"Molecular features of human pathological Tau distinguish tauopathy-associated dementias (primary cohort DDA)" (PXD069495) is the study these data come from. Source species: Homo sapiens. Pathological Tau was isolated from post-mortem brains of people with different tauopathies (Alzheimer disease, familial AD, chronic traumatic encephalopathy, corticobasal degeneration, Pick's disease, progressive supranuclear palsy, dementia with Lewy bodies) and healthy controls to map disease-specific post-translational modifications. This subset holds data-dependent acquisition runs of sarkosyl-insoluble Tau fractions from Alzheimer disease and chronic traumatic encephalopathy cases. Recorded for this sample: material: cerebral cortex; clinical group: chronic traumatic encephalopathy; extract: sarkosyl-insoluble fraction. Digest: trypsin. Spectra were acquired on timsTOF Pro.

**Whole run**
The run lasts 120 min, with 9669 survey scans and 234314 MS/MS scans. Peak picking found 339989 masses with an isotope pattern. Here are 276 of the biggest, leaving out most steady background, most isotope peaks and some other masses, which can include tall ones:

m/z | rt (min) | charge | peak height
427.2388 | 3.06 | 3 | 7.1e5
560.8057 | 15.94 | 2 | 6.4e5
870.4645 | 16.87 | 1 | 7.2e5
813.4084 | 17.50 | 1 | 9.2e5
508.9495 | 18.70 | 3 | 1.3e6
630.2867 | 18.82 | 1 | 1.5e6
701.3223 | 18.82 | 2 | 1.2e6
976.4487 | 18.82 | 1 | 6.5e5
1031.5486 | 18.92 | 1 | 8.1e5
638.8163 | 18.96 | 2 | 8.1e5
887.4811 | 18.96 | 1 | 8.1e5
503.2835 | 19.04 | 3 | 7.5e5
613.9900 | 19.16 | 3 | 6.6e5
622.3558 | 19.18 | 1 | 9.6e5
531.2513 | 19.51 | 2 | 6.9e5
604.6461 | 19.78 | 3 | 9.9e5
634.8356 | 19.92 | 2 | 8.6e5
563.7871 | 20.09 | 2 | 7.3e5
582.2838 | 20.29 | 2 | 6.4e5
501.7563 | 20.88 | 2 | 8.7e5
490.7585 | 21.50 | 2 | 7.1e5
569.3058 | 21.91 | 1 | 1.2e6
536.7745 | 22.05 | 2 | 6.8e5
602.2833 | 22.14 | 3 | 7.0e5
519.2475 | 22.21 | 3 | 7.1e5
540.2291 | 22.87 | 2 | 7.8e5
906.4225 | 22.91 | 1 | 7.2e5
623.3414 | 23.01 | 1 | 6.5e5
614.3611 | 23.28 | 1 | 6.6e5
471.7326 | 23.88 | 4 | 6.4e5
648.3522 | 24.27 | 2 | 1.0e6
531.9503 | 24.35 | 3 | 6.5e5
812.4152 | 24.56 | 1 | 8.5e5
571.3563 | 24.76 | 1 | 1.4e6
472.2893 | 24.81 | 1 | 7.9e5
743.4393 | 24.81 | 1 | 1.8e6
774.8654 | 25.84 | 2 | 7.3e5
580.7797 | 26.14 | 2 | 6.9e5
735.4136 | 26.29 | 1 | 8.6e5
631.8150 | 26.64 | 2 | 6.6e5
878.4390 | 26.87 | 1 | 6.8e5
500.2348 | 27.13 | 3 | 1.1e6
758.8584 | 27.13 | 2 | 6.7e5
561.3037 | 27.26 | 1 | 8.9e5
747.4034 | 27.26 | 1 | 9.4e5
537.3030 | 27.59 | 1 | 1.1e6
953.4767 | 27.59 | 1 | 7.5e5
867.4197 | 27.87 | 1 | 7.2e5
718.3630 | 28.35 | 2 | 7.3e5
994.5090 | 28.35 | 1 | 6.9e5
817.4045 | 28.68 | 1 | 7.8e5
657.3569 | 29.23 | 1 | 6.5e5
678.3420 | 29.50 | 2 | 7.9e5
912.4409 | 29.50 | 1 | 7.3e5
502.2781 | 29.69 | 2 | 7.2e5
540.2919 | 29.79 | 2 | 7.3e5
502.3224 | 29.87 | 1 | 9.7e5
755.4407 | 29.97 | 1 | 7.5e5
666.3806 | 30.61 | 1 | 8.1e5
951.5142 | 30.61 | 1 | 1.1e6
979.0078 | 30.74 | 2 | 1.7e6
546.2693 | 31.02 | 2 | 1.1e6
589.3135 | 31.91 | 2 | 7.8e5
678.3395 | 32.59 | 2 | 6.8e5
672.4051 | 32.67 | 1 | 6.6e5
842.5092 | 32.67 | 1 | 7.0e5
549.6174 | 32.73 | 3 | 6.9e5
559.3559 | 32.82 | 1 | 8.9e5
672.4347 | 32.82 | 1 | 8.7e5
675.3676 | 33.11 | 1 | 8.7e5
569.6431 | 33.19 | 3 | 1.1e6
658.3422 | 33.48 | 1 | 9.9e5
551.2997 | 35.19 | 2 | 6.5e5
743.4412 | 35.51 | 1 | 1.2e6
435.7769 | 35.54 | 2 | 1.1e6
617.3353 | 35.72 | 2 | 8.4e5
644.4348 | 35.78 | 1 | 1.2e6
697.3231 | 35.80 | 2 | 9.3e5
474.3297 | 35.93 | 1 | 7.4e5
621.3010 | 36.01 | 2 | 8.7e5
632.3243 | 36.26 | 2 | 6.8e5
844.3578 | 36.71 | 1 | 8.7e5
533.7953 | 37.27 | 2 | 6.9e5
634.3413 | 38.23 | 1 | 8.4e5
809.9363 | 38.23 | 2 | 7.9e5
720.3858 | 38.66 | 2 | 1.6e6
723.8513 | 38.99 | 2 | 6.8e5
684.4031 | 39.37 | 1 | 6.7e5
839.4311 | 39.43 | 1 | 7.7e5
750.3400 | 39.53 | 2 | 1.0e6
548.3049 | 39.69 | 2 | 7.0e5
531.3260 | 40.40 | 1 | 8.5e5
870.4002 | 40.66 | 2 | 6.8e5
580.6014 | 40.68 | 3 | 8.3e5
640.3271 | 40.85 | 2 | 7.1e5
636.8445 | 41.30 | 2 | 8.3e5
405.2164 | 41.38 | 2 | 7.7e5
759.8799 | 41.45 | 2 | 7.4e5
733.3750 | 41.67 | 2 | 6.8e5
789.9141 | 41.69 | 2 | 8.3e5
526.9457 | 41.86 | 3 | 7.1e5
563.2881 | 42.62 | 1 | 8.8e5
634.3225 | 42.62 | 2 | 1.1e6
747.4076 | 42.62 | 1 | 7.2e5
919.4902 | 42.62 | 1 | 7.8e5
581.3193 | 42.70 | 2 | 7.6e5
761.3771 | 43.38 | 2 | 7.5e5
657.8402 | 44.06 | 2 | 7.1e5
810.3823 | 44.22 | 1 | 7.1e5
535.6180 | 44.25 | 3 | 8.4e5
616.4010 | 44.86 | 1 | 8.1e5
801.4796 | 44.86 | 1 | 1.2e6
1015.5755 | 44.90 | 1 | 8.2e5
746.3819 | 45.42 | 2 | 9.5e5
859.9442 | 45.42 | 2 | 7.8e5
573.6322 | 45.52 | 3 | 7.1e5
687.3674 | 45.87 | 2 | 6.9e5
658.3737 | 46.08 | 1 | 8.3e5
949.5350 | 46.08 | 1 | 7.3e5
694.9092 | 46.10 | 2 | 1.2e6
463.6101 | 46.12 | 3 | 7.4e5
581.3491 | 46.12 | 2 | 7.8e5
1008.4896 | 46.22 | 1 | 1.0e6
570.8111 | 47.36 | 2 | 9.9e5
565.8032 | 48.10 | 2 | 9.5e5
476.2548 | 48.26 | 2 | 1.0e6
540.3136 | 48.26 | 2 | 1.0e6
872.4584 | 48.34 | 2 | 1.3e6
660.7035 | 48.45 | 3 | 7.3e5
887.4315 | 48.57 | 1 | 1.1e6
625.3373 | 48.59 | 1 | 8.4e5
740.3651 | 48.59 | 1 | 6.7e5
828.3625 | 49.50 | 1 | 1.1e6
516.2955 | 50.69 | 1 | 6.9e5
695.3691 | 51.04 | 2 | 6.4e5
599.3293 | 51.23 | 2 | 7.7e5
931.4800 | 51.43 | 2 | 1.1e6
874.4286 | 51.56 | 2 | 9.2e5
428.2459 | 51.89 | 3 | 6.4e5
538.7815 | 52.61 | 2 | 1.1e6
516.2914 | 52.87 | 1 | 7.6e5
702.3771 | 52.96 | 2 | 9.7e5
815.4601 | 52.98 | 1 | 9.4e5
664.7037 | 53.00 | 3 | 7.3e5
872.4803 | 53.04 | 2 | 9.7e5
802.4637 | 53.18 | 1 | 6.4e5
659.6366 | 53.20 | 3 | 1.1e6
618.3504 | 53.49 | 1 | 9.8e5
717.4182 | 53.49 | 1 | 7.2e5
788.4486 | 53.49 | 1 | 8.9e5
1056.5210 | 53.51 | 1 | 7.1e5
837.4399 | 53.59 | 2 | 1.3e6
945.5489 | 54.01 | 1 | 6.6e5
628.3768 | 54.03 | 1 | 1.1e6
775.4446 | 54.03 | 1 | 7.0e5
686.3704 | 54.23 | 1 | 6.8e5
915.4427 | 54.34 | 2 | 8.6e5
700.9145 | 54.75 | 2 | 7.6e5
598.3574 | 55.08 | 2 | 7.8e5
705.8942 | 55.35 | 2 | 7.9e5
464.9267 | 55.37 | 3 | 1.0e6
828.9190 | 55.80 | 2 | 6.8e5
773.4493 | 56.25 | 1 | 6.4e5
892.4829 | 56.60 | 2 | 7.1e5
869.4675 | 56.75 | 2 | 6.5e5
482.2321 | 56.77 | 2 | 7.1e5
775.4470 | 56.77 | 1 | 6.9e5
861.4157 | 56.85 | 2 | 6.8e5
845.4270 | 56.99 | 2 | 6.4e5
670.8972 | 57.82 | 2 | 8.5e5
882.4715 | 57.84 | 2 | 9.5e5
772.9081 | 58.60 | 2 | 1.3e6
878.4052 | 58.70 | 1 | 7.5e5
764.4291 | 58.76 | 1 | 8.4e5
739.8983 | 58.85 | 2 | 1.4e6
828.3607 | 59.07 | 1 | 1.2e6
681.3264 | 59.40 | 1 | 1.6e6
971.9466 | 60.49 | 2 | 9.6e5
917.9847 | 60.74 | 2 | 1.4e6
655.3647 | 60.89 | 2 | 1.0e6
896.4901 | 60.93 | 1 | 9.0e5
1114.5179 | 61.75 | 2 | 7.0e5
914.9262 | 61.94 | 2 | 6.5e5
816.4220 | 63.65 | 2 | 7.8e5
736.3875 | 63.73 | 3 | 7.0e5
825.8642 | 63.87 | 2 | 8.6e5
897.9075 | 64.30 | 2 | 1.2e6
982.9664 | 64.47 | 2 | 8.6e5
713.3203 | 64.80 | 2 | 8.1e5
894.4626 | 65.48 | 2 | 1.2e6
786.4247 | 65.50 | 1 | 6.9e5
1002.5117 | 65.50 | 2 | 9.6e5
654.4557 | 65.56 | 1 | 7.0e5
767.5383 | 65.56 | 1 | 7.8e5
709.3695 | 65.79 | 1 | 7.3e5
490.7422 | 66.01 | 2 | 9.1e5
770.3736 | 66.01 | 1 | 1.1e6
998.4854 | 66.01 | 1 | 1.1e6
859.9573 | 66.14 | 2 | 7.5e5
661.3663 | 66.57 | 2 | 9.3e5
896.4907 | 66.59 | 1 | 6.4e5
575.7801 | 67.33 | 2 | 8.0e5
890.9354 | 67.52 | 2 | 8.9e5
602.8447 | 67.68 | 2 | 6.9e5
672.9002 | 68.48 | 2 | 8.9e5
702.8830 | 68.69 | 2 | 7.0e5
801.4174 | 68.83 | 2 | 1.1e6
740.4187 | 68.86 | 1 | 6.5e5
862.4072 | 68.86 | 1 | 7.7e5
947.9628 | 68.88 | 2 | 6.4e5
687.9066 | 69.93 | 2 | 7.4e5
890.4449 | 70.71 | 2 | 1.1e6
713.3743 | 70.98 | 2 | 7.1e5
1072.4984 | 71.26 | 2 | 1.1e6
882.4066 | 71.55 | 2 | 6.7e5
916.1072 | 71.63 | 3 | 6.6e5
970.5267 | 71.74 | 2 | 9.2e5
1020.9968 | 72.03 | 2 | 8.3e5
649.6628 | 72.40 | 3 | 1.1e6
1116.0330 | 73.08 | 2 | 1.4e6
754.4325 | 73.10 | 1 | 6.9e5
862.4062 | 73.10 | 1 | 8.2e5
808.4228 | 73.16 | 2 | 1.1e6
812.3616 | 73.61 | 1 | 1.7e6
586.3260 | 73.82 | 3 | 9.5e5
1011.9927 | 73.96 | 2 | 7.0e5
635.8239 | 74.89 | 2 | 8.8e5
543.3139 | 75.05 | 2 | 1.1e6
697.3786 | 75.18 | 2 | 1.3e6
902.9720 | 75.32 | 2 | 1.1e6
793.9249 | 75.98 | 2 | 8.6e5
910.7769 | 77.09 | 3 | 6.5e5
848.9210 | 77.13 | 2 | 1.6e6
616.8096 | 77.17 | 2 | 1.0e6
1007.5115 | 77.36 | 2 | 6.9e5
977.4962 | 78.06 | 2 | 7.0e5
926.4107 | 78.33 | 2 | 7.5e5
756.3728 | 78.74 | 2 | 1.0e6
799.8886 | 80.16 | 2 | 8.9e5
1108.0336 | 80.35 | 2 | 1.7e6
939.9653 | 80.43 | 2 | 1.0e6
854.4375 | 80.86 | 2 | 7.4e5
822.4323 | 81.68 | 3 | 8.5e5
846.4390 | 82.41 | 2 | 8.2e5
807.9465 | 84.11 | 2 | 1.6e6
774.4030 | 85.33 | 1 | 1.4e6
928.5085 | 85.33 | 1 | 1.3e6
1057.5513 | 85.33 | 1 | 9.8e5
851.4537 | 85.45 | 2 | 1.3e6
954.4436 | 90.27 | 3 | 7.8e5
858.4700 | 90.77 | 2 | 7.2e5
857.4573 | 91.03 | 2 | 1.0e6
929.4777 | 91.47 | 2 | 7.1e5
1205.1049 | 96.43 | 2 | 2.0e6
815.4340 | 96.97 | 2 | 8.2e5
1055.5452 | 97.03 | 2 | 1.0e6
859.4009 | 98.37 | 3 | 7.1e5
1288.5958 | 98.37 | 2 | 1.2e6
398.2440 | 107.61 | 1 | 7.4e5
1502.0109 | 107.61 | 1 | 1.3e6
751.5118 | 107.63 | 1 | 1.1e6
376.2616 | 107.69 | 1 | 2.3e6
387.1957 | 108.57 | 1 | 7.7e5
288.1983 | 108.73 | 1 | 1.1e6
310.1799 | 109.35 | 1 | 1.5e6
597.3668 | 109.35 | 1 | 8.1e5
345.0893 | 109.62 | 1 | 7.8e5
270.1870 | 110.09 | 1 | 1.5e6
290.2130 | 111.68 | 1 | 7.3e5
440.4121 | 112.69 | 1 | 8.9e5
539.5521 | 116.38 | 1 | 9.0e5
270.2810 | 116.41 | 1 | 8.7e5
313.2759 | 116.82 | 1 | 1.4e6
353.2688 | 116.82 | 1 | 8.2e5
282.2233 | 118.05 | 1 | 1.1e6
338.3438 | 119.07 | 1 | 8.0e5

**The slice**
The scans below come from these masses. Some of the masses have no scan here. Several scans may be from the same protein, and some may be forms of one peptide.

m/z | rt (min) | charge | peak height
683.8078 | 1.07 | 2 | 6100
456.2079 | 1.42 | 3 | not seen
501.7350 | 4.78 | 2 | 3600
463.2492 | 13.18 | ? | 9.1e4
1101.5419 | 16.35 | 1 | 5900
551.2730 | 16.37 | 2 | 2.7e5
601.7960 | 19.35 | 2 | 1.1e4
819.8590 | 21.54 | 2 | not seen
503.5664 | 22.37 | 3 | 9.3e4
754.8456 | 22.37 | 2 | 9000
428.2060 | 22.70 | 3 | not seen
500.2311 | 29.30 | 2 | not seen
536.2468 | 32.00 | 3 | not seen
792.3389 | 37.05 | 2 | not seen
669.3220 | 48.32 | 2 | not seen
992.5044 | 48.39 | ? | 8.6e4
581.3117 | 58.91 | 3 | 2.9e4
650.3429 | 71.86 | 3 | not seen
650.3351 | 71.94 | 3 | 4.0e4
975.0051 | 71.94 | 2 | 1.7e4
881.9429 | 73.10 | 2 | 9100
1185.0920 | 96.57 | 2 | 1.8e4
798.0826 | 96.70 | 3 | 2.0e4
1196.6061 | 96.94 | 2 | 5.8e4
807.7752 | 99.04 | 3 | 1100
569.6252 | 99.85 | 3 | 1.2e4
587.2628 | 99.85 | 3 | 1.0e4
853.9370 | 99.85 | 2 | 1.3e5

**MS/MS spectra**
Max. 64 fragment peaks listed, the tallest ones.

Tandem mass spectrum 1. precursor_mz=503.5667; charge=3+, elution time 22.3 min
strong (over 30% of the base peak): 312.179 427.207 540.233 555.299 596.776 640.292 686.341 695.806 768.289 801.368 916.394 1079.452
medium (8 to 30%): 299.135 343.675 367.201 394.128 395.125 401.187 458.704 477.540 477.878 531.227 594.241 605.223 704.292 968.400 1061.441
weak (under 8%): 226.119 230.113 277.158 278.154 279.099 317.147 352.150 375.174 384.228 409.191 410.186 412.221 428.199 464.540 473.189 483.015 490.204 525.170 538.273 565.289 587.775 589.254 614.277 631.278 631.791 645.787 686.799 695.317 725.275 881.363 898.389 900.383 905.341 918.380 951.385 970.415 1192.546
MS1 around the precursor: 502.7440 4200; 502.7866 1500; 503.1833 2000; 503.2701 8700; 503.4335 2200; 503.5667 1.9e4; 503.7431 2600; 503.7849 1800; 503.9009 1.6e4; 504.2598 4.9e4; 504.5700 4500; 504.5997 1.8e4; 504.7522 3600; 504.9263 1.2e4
Proposed peptide: TQSIYDDMKN[+0.9840]HR
P(correct): 99%
Source protein: Excitatory amino acid transporter 2 (SLC1A2, P43004)
Explained peaks: 312.18 y2, 427.21 y3, 555.30 y4, 278.15 y4^2, 686.34 y5, 343.68 y5^2, 801.37 y6, 401.19 y6^2, 916.39 y7, 458.70 y7^2, 1079.45 y8, 540.23 y8^2, 1192.55 y9, 596.78 y9^2, 640.29 y10^2, 230.11 b2, 317.15 b3, 538.27 y4-17, 898.39 y7-18, 1061.44 y8-18, 531.23 y8-18^2, 587.78 y9-18^2, 631.28 y10-18^2, 695.32 y11-18^2, 695.81 y11-17^2, 299.14 b3-18, 412.22 b4-18, 277.16 int(IY), 279.10 int(YD), 375.17 int(DMK), 394.13 int(YDD), 525.17 int(YDDM)

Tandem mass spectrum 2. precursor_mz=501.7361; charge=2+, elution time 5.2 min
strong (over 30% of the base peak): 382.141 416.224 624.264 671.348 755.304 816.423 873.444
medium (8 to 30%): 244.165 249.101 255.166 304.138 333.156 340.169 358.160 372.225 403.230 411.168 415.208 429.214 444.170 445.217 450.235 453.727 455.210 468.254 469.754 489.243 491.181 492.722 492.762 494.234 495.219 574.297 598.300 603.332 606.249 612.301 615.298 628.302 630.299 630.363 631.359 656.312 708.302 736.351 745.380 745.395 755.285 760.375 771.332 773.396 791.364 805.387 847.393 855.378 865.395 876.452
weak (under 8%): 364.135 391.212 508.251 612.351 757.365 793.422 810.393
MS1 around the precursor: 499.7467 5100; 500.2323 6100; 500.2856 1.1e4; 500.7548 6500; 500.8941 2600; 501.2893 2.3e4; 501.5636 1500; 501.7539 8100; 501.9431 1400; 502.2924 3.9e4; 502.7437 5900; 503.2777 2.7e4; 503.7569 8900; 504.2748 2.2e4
Proposed peptide: HEDIEMTK
P(correct): 99%
Source protein: Excitatory amino acid transporter 2 (SLC1A2, P43004)
Explained peaks: 508.25 y4, 736.35 y6, 865.40 y7, 382.14 b3, 495.22 b4, 624.26 b5, 755.30 b6, 847.39 y7-18, 249.10 b2-18, 606.25 b5-18, 492.72 precursor-18^2, 358.16 int(EDI)

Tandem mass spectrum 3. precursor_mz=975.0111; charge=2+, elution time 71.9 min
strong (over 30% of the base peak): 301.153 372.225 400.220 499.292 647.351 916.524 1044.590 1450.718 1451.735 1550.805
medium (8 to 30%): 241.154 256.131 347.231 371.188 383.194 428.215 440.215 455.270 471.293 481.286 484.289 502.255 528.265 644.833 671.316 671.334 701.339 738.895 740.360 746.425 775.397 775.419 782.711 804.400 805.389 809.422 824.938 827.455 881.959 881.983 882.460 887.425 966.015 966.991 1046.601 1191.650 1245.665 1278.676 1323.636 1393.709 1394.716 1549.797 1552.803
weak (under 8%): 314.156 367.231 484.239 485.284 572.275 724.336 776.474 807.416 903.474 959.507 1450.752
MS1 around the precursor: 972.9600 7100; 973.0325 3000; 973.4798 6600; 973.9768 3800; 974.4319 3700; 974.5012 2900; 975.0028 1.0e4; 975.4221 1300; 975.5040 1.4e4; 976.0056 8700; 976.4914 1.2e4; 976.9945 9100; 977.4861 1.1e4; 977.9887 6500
Proposed peptide: SVNVVGDSFGAGIVYHLSK
P(correct): 99%
Source protein: Excitatory amino acid transporter 2 (SLC1A2, P43004)
Explained peaks: 347.23 y3, 484.29 y4, 647.35 y5, 746.43 y6, 916.52 y8, 1044.59 y10, 1191.65 y11, 1278.68 y12, 1393.71 y13, 1450.72 y14, 1549.80 y15, 775.40 y15^2, 824.94 y16^2, 881.96 y17^2, 301.15 b3, 400.22 b4, 499.29 b5, 671.33 b7, 485.28 y9-18^2, 383.19 b4-17, 740.36 b8-18, 887.43 b9-18, 372.23 a4, 471.29 a5, 966.02 precursor-18^2, 882.46 y17^2 M+1, 1394.72 y13 M+1

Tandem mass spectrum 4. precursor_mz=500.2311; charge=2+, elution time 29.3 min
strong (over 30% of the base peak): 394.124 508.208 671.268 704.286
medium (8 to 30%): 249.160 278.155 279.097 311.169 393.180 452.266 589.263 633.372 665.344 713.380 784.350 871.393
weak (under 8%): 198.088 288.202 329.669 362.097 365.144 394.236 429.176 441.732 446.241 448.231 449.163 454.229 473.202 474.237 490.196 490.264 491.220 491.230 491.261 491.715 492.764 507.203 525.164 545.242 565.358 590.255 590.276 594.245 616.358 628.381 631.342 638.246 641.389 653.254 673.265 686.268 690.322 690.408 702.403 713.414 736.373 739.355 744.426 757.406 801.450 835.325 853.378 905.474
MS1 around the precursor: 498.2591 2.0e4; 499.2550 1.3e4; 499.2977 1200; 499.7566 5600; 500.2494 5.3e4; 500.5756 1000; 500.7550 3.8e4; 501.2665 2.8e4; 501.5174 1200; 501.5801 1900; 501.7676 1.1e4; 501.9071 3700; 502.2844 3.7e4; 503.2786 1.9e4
Proposed peptide: QSIYDDMK
P(correct): 99%
Source protein: Excitatory amino acid transporter 2 (SLC1A2, P43004)
Explained peaks: 278.16 y2, 393.18 y3, 508.21 y4, 671.27 y5, 784.35 y6, 871.39 y7, 490.20 y4-18, 653.25 y5-18, 853.38 y7-18, 198.09 b2-18, 311.17 b3-18, 474.24 b4-18, 589.26 b5-18, 590.26 b5-17, 704.29 b6-18, 835.33 b7-18, 491.22 precursor-18^2, 491.72 precursor-17^2, 279.10 int(YD), 394.12 int(YDD), 525.16 int(YDDM)

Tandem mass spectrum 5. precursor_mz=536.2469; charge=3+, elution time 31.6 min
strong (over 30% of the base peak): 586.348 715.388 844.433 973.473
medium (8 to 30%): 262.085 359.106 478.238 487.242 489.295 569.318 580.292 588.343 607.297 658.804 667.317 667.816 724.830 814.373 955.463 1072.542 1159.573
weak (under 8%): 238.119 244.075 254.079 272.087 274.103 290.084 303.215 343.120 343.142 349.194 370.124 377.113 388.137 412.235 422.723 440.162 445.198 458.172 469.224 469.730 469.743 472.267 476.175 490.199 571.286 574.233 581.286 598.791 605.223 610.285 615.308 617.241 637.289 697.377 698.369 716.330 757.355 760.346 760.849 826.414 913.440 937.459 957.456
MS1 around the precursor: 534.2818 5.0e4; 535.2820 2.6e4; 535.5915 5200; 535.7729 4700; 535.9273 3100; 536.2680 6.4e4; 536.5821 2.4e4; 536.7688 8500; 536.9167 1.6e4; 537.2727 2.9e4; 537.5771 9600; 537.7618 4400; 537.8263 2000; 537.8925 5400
Proposed peptide: SADC[+71.0371]SVEEEPWKR
P(correct): 99%
Source protein: Excitatory amino acid transporter 2 (SLC1A2, P43004)
Explained peaks: 303.22 y2, 489.30 y3, 586.35 y4, 715.39 y5, 844.43 y6, 422.72 y6^2, 973.47 y7, 487.24 y7^2, 1072.54 y8, 1159.57 y9, 580.29 y9^2, 667.32 y10^2, 724.83 y11^2, 760.35 y12^2, 274.10 b3, 472.27 y3-17, 569.32 y4-17, 697.38 y5-18, 698.37 y5-17, 349.19 y5-18^2, 826.41 y6-18, 955.46 y7-18, 478.24 y7-18^2, 571.29 y9-18^2, 658.80 y10-17^2, 244.08 int(C[+71.0371]S-18), 262.09 int(C[+71.0371]S), 359.11 int(DC[+71.0371]S-18), 370.12 int(EEE-18), 377.11 int(DC[+71.0371]S), 388.14 int(EEE), 412.24 int(PWK), 490.20 int(C[+71.0371]SVE), 667.82 y10^2 M+1, 760.85 y12^2 M+1
Probable co-eluting peptide: SAVGFDYQGK, 2+, precursor 536.26. Ions: 610.29 y5, 757.36 y6, 814.37 y7, 913.44 y8

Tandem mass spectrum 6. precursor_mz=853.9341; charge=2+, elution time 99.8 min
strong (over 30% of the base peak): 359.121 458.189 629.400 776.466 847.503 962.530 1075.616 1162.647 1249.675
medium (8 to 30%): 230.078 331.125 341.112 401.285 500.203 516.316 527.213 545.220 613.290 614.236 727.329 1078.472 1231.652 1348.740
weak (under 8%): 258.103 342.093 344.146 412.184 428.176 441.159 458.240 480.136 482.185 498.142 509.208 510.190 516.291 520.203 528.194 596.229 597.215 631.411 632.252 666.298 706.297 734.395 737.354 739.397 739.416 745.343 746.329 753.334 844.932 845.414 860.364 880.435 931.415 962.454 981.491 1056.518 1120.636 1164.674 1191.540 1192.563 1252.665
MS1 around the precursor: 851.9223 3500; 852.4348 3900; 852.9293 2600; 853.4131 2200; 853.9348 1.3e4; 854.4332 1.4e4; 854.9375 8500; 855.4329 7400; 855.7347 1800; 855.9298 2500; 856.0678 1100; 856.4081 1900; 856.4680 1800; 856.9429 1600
Proposed peptide: NDEVSSLDAFLDLIR
P(correct): 99%
Source protein: Excitatory amino acid transporter 2 (SLC1A2, P43004)
Explained peaks: 401.29 y3, 516.32 y4, 629.40 y5, 776.47 y6, 847.50 y7, 962.53 y8, 1075.62 y9, 1162.65 y10, 1249.68 y11, 1348.74 y12, 739.40 y13^2, 230.08 b2, 359.12 b3, 458.19 b4, 545.22 b5, 632.25 b6, 745.34 b7, 860.36 b8, 931.42 b9, 1078.47 b10, 1191.54 b11, 1231.65 y11-18, 341.11 b3-18, 342.09 b3-17, 441.16 b4-17, 527.21 b5-18, 528.19 b5-17, 614.24 b6-18, 727.33 b7-18, 331.13 a3, 844.93 precursor-18^2, 845.41 precursor-17^2, 344.15 int(DEV)

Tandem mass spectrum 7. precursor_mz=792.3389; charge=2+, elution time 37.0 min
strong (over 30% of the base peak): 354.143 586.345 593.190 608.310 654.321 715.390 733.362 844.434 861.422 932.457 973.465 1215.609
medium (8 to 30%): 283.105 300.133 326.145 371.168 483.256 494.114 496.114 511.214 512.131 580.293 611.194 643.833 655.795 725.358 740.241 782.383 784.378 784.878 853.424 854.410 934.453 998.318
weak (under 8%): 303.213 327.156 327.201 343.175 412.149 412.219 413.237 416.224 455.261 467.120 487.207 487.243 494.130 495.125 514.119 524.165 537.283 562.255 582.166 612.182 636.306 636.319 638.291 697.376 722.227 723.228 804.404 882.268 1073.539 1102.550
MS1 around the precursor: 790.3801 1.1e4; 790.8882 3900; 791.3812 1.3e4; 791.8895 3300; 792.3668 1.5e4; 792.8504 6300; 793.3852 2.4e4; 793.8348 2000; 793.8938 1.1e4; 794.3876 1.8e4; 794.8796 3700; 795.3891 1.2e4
Against scan 5, the neutral mass is about 23.06 Da lighter. The peaks in common include scan 5's y2, y4, y5, y6, y7, y7^2 and y9^2. Moved by the same mass, divided by the ion's charge: scan 5's y10^2 to 655.80.
Proposed peptide: SADC[+47.9847]SVEEEPWKR
P(correct): 90%
Source protein: Excitatory amino acid transporter 2 (SLC1A2, P43004)
Explained peaks: 303.21 y2, 586.35 y4, 715.39 y5, 844.43 y6, 973.47 y7, 487.24 y7^2, 580.29 y9^2, 655.80 y10^2, 512.13 b5, 611.19 b6, 740.24 b7, 998.32 b9, 697.38 y5-18, 494.11 b5-18, 593.19 b6-18, 722.23 b7-18, 487.21 int(VEEE)

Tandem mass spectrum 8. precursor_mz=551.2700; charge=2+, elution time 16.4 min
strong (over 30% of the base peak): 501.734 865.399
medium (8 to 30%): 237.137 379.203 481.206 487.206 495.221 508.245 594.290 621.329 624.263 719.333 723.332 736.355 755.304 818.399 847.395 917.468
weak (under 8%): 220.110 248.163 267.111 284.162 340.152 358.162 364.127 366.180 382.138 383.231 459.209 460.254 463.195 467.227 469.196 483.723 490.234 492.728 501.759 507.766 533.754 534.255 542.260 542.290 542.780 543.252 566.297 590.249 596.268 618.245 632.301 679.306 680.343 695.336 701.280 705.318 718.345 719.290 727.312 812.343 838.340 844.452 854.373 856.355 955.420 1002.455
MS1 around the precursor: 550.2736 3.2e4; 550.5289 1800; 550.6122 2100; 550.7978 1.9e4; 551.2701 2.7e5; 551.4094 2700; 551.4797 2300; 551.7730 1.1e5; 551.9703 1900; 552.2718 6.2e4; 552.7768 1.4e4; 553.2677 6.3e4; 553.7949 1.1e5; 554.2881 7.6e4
Relative to scan 2, this peptide measures about 99.07 Da heavier. Recurring here: scan 2's y4, y6 and y7. Shifted by that mass: that scan's b3 to 481.21 (b4 here), b4 to 594.29 (b5 here), b5 to 723.33 (b6 here), b6 to 854.37 (b7 here).
Proposed peptide: VHEDIEMTK
P(correct): 99%
Source protein: Excitatory amino acid transporter 2 (SLC1A2, P43004)
Explained peaks: 248.16 y2, 379.20 y3, 508.25 y4, 621.33 y5, 736.36 y6, 865.40 y7, 1002.46 y8, 501.73 y8^2, 237.14 b2, 366.18 b3, 481.21 b4, 594.29 b5, 723.33 b6, 854.37 b7, 955.42 b8, 490.23 y4-18, 718.35 y6-18, 719.33 y6-17, 847.40 y7-18, 492.73 y8-18^2, 463.20 b4-18, 705.32 b6-18, 566.30 a5, 695.34 a6, 542.26 precursor-18^2, 267.11 int(HE), 340.15 int(EDI-18), 358.16 int(EDI), 364.13 int(HED-18), 382.14 int(HED), 487.21 int(EDIE), 495.22 int(HEDI)
Probable co-eluting peptide: SPVVSGDTSPR, 2+, precursor 551.28. Ions: 284.16 b3, 383.23 b4, 460.25 y4, 632.30 y6, 818.40 y8, 917.47 y9

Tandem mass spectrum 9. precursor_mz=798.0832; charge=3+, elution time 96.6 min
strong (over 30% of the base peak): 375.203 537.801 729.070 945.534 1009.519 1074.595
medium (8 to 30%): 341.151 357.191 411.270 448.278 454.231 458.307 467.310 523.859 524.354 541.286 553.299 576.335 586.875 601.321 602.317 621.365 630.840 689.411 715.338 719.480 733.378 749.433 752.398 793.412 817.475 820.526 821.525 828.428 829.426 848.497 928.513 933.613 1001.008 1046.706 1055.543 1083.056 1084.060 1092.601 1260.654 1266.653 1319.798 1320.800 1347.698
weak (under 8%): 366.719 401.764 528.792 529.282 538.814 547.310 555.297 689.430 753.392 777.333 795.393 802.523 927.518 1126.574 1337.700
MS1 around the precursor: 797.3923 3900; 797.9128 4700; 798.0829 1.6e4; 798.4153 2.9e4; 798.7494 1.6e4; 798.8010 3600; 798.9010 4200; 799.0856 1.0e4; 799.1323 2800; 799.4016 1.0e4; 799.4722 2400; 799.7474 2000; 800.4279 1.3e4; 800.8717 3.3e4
Proposed peptide: NLFPENLVQAC[+71.0371]FQQIQTVTK
P(correct): 99%
Source protein: Excitatory amino acid transporter 2 (SLC1A2, P43004)
Explained peaks: 448.28 y4, 576.34 y5, 689.41 y6, 817.48 y7, 945.53 y8, 1092.60 y9, 1266.65 y10, 1337.70 y11, 733.38 y12^2, 1009.52 y17^2, 1083.06 y18^2, 375.20 b3, 715.34 b6, 828.43 b7, 1055.54 b9, 1126.57 b10, 927.52 y8-18, 928.51 y8-17, 1074.60 y9-18, 537.80 y9-18^2, 1001.01 y17-17^2, 357.19 b3-18, 454.23 int(PENL), 553.30 int(PENLV), 829.43 b7 M+1

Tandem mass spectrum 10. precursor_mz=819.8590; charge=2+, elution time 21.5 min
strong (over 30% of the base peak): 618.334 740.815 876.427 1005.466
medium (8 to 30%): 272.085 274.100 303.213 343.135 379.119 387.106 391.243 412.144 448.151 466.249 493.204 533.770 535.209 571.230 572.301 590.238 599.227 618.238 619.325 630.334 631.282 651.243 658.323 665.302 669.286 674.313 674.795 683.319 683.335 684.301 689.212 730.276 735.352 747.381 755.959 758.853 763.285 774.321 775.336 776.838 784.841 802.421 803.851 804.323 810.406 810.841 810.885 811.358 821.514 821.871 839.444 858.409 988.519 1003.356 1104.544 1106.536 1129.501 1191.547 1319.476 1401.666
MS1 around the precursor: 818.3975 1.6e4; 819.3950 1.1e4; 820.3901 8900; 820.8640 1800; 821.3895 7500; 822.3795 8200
Against scan 5, this peptide measures about 31.98 Da heavier. The peaks in common include that scan's b3 and y2. Moved by the same mass: scan 5's y4 to 618.33, y5 to 747.38, y6 to 876.43, y7 to 1005.47, y8 to 1104.54.
Proposed peptide: SADC[+71.0371]SVEEEPW[+31.9898]KR
P(correct): 85%
Source protein: Excitatory amino acid transporter 2 (SLC1A2, P43004)
Explained peaks: 303.21 y2, 618.33 y4, 747.38 y5, 876.43 y6, 1005.47 y7, 1104.54 y8, 1191.55 y9, 683.32 y10^2, 740.82 y11^2, 274.10 b3, 448.15 b4, 763.29 b7, 858.41 y6-18, 674.31 y10-18^2, 674.80 y10-17^2, 1003.36 b9-18, 810.84 precursor-18^2, 811.36 precursor-17^2

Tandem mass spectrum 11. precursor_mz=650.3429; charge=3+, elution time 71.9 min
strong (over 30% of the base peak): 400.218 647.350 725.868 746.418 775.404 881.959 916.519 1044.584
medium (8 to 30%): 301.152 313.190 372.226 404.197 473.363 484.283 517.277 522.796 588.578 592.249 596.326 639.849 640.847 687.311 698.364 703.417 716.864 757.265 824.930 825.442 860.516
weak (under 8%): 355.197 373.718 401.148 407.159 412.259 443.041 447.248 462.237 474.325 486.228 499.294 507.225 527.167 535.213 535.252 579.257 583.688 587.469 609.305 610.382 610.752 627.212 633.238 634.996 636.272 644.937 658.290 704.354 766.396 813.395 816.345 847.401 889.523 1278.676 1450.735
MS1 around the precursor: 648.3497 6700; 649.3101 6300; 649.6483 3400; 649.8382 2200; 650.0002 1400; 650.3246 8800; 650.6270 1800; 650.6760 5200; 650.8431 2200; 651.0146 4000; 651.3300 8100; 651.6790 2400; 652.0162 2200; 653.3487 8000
The same neutral mass as scan 3, at another charge and at about the same time. The peaks in common include scan 3's y6, y8, y10, y12, y14, y15^2, y16^2 and y17^2.
Proposed peptide: SVNVVGDSFGAGIVYHLSK
P(correct): 99%
Source protein: Excitatory amino acid transporter 2 (SLC1A2, P43004)
Explained peaks: 484.28 y4, 647.35 y5, 746.42 y6, 373.72 y6^2, 916.52 y8, 1044.58 y10, 522.80 y10^2, 596.33 y11^2, 1278.68 y12, 639.85 y12^2, 1450.74 y14, 725.87 y14^2, 775.40 y15^2, 824.93 y16^2, 881.96 y17^2, 301.15 b3, 400.22 b4, 499.29 b5, 716.86 y14-18^2, 766.40 y15-18^2, 372.23 a4, 407.16 int(GDSF)

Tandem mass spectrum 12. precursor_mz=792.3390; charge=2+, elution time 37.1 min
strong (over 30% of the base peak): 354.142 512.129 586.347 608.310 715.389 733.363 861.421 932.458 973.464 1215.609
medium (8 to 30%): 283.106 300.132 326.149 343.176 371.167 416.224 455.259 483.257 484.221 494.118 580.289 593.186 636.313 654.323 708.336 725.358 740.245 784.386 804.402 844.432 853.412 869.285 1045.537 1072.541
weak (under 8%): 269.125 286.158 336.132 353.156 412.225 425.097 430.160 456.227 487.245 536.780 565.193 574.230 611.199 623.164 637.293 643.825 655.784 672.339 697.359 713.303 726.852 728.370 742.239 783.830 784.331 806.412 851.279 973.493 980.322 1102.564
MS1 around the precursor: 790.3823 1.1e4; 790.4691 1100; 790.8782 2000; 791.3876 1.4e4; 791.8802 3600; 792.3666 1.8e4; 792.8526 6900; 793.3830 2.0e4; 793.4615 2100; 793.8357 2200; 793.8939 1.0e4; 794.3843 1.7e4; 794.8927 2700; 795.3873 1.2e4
Same precursor as scan 7 and at about the same time. Shared peaks include that scan's b7, y4, y5, y6, y7, y7^2, y9^2 and y10^2.
Proposed peptide: SADC[+47.9847]SVEEEPWKR
P(correct): 90%
Source protein: Excitatory amino acid transporter 2 (SLC1A2, P43004)
Explained peaks: 586.35 y4, 715.39 y5, 844.43 y6, 973.46 y7, 487.25 y7^2, 1072.54 y8, 536.78 y8^2, 580.29 y9^2, 655.78 y10^2, 713.30 y11^2, 425.10 b4, 512.13 b5, 611.20 b6, 740.25 b7, 869.29 b8, 494.12 b5-18, 593.19 b6-18, 851.28 b8-18, 980.32 b9-18, 783.83 precursor-17^2, 784.33 precursor-17^2 M+1

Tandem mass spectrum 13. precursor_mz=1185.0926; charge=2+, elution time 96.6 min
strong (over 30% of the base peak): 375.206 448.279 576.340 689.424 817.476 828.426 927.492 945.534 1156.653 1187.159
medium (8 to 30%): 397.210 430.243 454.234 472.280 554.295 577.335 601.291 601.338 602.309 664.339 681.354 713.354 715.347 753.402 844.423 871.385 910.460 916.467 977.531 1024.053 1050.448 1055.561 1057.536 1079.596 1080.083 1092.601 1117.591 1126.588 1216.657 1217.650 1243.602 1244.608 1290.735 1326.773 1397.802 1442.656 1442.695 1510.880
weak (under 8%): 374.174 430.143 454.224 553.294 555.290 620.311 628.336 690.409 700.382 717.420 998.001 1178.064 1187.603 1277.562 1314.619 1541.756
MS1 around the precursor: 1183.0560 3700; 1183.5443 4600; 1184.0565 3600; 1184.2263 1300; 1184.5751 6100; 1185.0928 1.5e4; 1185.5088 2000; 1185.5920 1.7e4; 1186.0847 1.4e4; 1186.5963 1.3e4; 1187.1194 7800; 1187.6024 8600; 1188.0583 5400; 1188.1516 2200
Against scan 9, the neutral mass is about 23.06 Da lighter. Recurring here: that scan's b9, b10, y4, y5, y6, y7, y8 and y9. Moved by the same mass, divided by the ion's charge: scan 9's y10 to 1243.60, y11 to 1314.62, y17^2 to 998.00.
Proposed peptide: NLFPENLVQAC[+47.9847]FQQIQTVTK
P(correct): 90%
Source protein: Excitatory amino acid transporter 2 (SLC1A2, P43004)
Explained peaks: 448.28 y4, 576.34 y5, 689.42 y6, 817.48 y7, 945.53 y8, 1092.60 y9, 1243.60 y10, 1314.62 y11, 1442.70 y12, 1541.76 y13, 998.00 y17^2, 375.21 b3, 601.29 b5, 715.35 b6, 828.43 b7, 927.49 b8, 1055.56 b9, 1126.59 b10, 1277.56 b11, 910.46 b8-17, 374.17 int(FPE), 553.29 int(PENLV), 681.35 int(PENLVQ)

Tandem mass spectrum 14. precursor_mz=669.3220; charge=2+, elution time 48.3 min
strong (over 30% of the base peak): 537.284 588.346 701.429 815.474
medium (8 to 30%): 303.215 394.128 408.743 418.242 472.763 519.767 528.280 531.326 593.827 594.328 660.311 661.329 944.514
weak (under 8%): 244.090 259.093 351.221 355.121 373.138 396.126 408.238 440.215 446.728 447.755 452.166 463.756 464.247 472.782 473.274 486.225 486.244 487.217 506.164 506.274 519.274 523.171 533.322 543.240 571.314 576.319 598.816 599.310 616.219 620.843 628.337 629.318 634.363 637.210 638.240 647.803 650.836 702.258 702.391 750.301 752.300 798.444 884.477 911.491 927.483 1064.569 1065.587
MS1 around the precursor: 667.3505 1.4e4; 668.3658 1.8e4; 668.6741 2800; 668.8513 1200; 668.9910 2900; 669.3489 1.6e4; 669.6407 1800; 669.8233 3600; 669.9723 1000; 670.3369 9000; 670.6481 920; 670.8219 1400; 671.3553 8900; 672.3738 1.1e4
Proposed peptide: C[+47.9847]LEENLGIDKR
P(correct): 90%
Source protein: Excitatory amino acid transporter 2 (SLC1A2, P43004)
Explained peaks: 303.22 y2, 418.24 y3, 531.33 y4, 588.35 y5, 701.43 y6, 351.22 y6^2, 815.47 y7, 408.24 y7^2, 944.51 y8, 472.76 y8^2, 537.28 y9^2, 593.83 y10^2, 394.13 b3, 523.17 b4, 637.21 b5, 750.30 b6, 571.31 y5-17, 798.44 y7-17, 927.48 y8-17, 463.76 y8-18^2, 464.25 y8-17^2, 528.28 y9-18^2, 660.31 precursor-18^2, 259.09 int(EE), 373.14 int(EEN), 594.33 y10^2 M+1

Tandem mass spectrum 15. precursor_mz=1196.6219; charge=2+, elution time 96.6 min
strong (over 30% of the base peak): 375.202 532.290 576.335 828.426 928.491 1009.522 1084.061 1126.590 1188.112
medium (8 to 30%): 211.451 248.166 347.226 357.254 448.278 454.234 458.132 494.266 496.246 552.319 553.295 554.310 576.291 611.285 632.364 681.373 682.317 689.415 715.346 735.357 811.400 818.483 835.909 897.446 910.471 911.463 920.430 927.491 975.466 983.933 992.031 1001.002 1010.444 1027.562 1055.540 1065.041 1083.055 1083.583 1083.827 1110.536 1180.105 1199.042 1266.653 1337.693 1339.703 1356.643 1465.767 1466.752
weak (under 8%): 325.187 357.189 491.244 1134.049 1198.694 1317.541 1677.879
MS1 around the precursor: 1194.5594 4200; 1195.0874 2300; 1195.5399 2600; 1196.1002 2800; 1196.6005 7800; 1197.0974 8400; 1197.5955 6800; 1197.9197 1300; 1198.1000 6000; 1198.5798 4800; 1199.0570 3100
The same neutral mass as scan 9, at another charge and at about the same time. Recurring here: that scan's b10, y4, y5, y6, y10, y11, y17^2 and y18^2.
Proposed peptide: NLFPENLVQAC[+71.0371]FQQIQTVTK
P(correct): 99%
Source protein: Excitatory amino acid transporter 2 (SLC1A2, P43004)
Explained peaks: 347.23 y3, 448.28 y4, 576.34 y5, 689.42 y6, 1266.65 y10, 1337.69 y11, 1465.77 y12, 1677.88 y14, 1009.52 y17^2, 1083.06 y18^2, 375.20 b3, 715.35 b6, 828.43 b7, 927.49 b8, 1055.54 b9, 1126.59 b10, 928.49 y8-17, 1001.00 y17-17^2, 357.19 b3-18, 811.40 b7-17, 910.47 b8-17, 1027.56 a9, 1188.11 precursor-17^2, 553.30 int(PENLV)

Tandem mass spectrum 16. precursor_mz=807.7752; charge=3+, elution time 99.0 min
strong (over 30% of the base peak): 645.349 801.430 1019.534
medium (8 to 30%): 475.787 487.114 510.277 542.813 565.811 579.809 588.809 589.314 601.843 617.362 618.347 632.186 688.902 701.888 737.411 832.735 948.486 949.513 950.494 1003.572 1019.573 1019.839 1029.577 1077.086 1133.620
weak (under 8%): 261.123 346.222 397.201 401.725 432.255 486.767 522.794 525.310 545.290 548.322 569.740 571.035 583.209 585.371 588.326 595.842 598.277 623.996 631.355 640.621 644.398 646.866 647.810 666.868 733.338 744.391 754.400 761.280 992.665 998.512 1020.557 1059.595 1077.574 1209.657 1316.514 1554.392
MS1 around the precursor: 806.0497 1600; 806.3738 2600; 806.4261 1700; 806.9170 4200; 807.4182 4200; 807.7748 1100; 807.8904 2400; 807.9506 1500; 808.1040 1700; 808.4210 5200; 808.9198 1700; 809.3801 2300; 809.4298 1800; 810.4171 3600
Proposed peptide: LASPIHPDVVM[+15.9949]LIAFPGDILMR
P(correct): 90%
Source protein: Excitatory amino acid transporter 2 (SLC1A2, P43004)
Explained peaks: 801.43 y7, 1019.53 y9, 510.28 y9^2, 1029.58 b10, 588.81 b11^2, 645.35 b12^2, 701.89 b13^2, 737.41 b14^2, 579.81 b11-18^2

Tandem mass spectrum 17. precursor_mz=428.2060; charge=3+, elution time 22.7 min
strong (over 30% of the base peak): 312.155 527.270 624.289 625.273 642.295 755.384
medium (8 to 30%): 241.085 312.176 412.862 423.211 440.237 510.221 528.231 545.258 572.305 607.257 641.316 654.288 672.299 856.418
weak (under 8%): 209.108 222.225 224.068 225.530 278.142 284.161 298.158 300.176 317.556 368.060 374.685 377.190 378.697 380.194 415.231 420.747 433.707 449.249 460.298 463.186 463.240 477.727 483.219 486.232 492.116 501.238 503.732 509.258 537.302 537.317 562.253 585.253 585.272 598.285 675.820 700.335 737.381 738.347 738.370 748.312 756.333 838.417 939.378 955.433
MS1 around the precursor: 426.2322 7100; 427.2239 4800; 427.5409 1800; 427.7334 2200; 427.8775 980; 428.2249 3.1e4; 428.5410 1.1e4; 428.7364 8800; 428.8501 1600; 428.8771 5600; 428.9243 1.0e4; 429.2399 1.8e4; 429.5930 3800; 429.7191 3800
Proposed peptide: SE[-18.0106]LDTIDSQHR
P(correct): 45%
Competing matches: S[-18.0106]ELDTIDSQHR (confidence 25%); SELDT[-18.0106]IDSQHR (confidence 10%)
Source protein: Excitatory amino acid transporter 2 (SLC1A2, P43004)
Explained peaks for the first candidate: 312.18 y2, 440.24 y3, 527.27 y4, 642.30 y5, 755.38 y6, 856.42 y7, 486.23 y8^2, 598.29 y10^2, 312.16 b3, 528.23 b5, 641.32 b6, 756.33 b7, 423.21 y3-17, 509.26 y4-18, 624.29 y5-18, 625.27 y5-17, 737.38 y6-18, 738.35 y6-17, 838.42 y7-18, 477.73 y8-17^2, 510.22 b5-18, 284.16 a3

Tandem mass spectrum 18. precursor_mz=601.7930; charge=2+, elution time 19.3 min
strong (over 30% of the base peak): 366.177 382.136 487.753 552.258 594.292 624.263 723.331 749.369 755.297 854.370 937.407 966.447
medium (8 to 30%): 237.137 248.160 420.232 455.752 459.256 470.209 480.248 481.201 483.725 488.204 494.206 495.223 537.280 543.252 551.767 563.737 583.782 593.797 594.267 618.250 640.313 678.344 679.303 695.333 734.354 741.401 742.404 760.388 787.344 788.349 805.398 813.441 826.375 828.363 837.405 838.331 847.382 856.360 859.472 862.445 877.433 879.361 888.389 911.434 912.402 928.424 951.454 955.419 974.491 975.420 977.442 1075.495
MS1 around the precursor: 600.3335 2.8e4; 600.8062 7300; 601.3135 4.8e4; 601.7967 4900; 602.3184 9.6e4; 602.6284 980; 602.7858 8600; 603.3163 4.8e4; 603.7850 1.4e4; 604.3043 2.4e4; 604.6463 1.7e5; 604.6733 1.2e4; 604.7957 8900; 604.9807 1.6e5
Compared with scan 8, the neutral mass is about 101.05 Da heavier. The peaks in common include that scan's b2, b3, b4, b5, b6, b7 and b8. Shifted by that mass, divided by the ion's charge: scan 8's y3 to 480.25 (y4 here), y6 to 837.41 (y7 here), y7 to 966.45 (y8 here), y8^2 to 552.26 (y9^2 here).
Proposed peptide: VHEDIEMTKT
P(correct): 99%
Source protein: Excitatory amino acid transporter 2 (SLC1A2, P43004)
Explained peaks: 248.16 y2, 480.25 y4, 837.41 y7, 966.45 y8, 483.73 y8^2, 552.26 y9^2, 237.14 b2, 366.18 b3, 481.20 b4, 594.29 b5, 723.33 b6, 854.37 b7, 955.42 b8, 543.25 y9-18^2, 937.41 b8-18, 695.33 a6, 826.38 a7, 382.14 int(HED), 495.22 int(HEDI)

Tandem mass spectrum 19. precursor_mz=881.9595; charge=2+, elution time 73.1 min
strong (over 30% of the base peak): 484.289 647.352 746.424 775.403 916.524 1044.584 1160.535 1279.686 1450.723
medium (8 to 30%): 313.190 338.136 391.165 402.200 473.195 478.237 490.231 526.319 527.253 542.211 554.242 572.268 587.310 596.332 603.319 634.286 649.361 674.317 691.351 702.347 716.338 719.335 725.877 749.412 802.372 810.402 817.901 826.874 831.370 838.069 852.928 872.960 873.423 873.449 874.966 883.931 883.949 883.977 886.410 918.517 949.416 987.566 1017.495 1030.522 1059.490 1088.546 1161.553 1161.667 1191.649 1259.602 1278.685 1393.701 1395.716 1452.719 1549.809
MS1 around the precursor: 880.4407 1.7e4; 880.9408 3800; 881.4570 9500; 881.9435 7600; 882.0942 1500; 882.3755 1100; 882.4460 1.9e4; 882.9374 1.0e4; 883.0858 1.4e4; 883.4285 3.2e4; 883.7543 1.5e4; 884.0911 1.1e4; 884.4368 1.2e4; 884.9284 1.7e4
Compared with scan 11, the neutral mass is about 186.10 Da lighter. Shared peaks include scan 11's y6, y8, y10, y11^2, y12, y14, y14^2 and y15^2. Moved by the same mass: that scan's b5 to 313.19 (b3 here).
Proposed peptide: NVVGDSFGAGIVYHLSK
P(correct): 99%
Source protein: Excitatory amino acid transporter 2 (SLC1A2, P43004)
Explained peaks: 484.29 y4, 647.35 y5, 746.42 y6, 916.52 y8, 987.57 y9, 1044.58 y10, 1191.65 y11, 596.33 y11^2, 1278.69 y12, 1393.70 y13, 1450.72 y14, 725.88 y14^2, 1549.81 y15, 775.40 y15^2, 313.19 b3, 572.27 b6, 719.34 b7, 1017.50 b11, 886.41 b10-18, 872.96 precursor-18^2, 873.45 precursor-17^2

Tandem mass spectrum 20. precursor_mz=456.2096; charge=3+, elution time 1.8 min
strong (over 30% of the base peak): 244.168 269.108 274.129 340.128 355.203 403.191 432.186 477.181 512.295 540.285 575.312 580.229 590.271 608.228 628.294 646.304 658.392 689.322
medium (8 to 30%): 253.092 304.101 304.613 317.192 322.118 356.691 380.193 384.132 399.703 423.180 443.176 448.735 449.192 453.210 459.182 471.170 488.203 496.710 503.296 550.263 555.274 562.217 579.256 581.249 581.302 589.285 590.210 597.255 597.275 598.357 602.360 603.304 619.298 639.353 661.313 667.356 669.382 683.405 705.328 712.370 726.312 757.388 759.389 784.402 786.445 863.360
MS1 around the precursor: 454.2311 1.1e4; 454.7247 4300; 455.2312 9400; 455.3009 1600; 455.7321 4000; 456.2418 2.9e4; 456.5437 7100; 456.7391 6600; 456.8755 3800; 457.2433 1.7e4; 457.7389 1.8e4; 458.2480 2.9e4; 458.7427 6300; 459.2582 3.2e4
Proposed peptide: MHDSHLGSEEPK
P(correct): 99%
Source protein: Excitatory amino acid transporter 2 (SLC1A2, P43004)
Explained peaks: 244.17 y2, 589.29 y5, 646.30 y6, 759.39 y7, 380.19 y7^2, 448.74 y8^2, 269.11 b2, 384.13 b3, 471.17 b4, 608.23 b5, 304.61 b5^2, 562.22 b10^2, 355.20 y3-18, 628.29 y6-18, 590.21 b5-18, 580.23 a5, 322.12 int(HDS-18), 340.13 int(HDS), 443.18 int(SEEP), 453.21 int(DSHL)

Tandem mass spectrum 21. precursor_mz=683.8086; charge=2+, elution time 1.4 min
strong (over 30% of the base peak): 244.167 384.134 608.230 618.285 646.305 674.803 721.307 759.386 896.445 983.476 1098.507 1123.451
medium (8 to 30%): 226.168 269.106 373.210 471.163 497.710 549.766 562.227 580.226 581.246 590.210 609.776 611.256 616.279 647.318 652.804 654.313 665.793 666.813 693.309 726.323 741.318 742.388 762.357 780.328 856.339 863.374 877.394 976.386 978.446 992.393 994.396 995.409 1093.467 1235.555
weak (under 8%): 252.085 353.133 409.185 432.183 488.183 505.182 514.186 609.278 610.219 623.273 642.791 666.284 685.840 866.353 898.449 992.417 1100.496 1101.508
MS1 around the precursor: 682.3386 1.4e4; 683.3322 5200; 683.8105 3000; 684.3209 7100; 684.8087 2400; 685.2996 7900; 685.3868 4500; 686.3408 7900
The same neutral mass as scan 20, in a different charge state and at about the same time. Recurring here: scan 20's b2, b3, b4, b5, b10^2, y2, y6 and y7.
Proposed peptide: MHDSHLGSEEPK
P(correct): 99%
Source protein: Excitatory amino acid transporter 2 (SLC1A2, P43004)
Explained peaks: 244.17 y2, 373.21 y3, 646.31 y6, 759.39 y7, 896.45 y8, 983.48 y9, 1098.51 y10, 549.77 y10^2, 1235.56 y11, 618.29 y11^2, 269.11 b2, 384.13 b3, 471.16 b4, 608.23 b5, 721.31 b6, 994.40 b9, 497.71 b9^2, 1123.45 b10, 562.23 b10^2, 609.28 y11-18^2, 609.78 y11-17^2, 590.21 b5-18, 976.39 b9-18, 580.23 a5, 693.31 a6, 674.80 precursor-18^2

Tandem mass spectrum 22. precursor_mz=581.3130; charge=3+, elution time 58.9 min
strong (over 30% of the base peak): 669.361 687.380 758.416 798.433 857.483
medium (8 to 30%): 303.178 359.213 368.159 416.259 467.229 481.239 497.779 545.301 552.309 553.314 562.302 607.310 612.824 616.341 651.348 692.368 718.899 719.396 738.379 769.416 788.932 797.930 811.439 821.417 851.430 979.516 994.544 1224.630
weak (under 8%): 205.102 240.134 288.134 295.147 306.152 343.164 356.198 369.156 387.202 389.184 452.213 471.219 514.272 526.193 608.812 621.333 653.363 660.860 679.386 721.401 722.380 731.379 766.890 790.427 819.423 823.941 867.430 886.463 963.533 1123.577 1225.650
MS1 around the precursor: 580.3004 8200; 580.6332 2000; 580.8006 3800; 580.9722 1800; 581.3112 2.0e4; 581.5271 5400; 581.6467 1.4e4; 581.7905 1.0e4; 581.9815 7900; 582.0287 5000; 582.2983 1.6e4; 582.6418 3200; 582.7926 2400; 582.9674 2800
Proposed peptide: FGTVLTEHVAAAELGAR
P(correct): 99%
Source protein: 5-hydroxymethyl-dUMP N-hydrolase (DNPH1, O43598)
Explained peaks: 303.18 y3, 416.26 y4, 545.30 y5, 616.34 y6, 687.38 y7, 758.42 y8, 857.48 y9, 994.54 y10, 497.78 y10^2, 1123.58 y11, 562.30 y11^2, 1224.63 y12, 612.82 y12^2, 669.36 y13^2, 718.90 y14^2, 769.42 y15^2, 797.93 y16^2, 660.86 y13-17^2, 788.93 y16-18^2, 288.13 b3-18, 387.20 b4-18, 867.43 b8-18, 368.16 int(TEH), 481.24 int(LTEH), 719.40 y14^2 M+1, 798.43 y16^2 M+1

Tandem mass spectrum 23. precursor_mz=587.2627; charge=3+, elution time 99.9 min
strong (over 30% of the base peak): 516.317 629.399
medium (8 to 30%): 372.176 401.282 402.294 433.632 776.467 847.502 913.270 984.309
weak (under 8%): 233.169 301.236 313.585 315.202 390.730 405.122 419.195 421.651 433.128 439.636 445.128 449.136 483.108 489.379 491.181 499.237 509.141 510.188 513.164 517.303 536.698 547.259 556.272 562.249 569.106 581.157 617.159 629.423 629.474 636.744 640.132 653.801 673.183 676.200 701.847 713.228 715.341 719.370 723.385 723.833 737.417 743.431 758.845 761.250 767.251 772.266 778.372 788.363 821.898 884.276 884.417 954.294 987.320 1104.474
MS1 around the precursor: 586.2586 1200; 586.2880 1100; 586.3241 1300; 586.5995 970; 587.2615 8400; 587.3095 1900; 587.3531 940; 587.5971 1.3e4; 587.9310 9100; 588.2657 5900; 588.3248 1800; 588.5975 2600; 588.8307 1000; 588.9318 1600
Proposed peptide: NDEVSSLDAFLDLIR + an iron(III) ion in place of three protons (+52.911 Da) (site open)
P(correct): 40%
Source protein: Excitatory amino acid transporter 2 (SLC1A2, P43004), if the peptide is right
Explained peaks: 401.28 y3, 516.32 y4, 629.40 y5, 315.20 y5^2, 776.47 y6, 847.50 y7, 913.27 b8, 984.31 b9

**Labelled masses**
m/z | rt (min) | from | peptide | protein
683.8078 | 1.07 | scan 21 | MHDSHLGSEEPK | SLC1A2
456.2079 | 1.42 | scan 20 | MHDSHLGSEEPK | SLC1A2
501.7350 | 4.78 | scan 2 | HEDIEMTK | SLC1A2
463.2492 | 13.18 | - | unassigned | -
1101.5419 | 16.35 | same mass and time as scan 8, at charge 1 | VHEDIEMTK | SLC1A2
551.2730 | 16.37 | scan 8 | VHEDIEMTK | SLC1A2
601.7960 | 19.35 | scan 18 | VHEDIEMTKT | SLC1A2
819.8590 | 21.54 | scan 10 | SADC[+71.0371]SVEEEPW[+31.9898]KR | SLC1A2
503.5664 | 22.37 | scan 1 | TQSIYDDMKN[+0.9840]HR | SLC1A2
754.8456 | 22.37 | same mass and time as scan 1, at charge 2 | TQSIYDDMKN[+0.9840]HR | SLC1A2
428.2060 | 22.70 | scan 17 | SE[-18.0106]LDTIDSQHR (site uncertain) | SLC1A2
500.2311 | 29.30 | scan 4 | QSIYDDMK | SLC1A2
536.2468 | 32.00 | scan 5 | SADC[+71.0371]SVEEEPWKR | SLC1A2
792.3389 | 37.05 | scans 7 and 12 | SADC[+47.9847]SVEEEPWKR | SLC1A2
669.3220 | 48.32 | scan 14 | C[+47.9847]LEENLGIDKR | SLC1A2
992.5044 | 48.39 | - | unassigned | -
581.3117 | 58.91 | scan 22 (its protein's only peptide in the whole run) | FGTVLTEHVAAAELGAR | DNPH1 (rests on one peptide)
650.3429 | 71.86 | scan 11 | SVNVVGDSFGAGIVYHLSK | SLC1A2
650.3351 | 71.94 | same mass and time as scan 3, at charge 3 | SVNVVGDSFGAGIVYHLSK | SLC1A2
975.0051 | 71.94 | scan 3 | SVNVVGDSFGAGIVYHLSK | SLC1A2
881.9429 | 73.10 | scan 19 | NVVGDSFGAGIVYHLSK | SLC1A2
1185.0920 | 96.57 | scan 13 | NLFPENLVQAC[+47.9847]FQQIQTVTK | SLC1A2
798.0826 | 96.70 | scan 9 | NLFPENLVQAC[+71.0371]FQQIQTVTK | SLC1A2
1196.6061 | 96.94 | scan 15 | NLFPENLVQAC[+71.0371]FQQIQTVTK | SLC1A2
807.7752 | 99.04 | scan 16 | LASPIHPDVVM[+15.9949]LIAFPGDILMR | SLC1A2
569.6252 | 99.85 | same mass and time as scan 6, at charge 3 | NDEVSSLDAFLDLIR | SLC1A2
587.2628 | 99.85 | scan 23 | NDEVSSLDAFLDLIR plus an iron(III) ion in place of three protons (+52.911 Da), site not determined (only a guess) | SLC1A2, if the peptide is right
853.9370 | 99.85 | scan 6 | NDEVSSLDAFLDLIR | SLC1A2

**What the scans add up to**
- Scans 1, 2, 3, 4, 5, 6, 7, 8, 9, 10, 11, 12, 13, 14, 15, 16, 17, 18, 19, 20 and 21: 14 peptides of Excitatory amino acid transporter 2 (SLC1A2, P43004). These scans cover residues 18-29, 66-87, 159-193, 374-384, 480-530 and 560-572 of its 574 residues. Scan 23 may belong here too.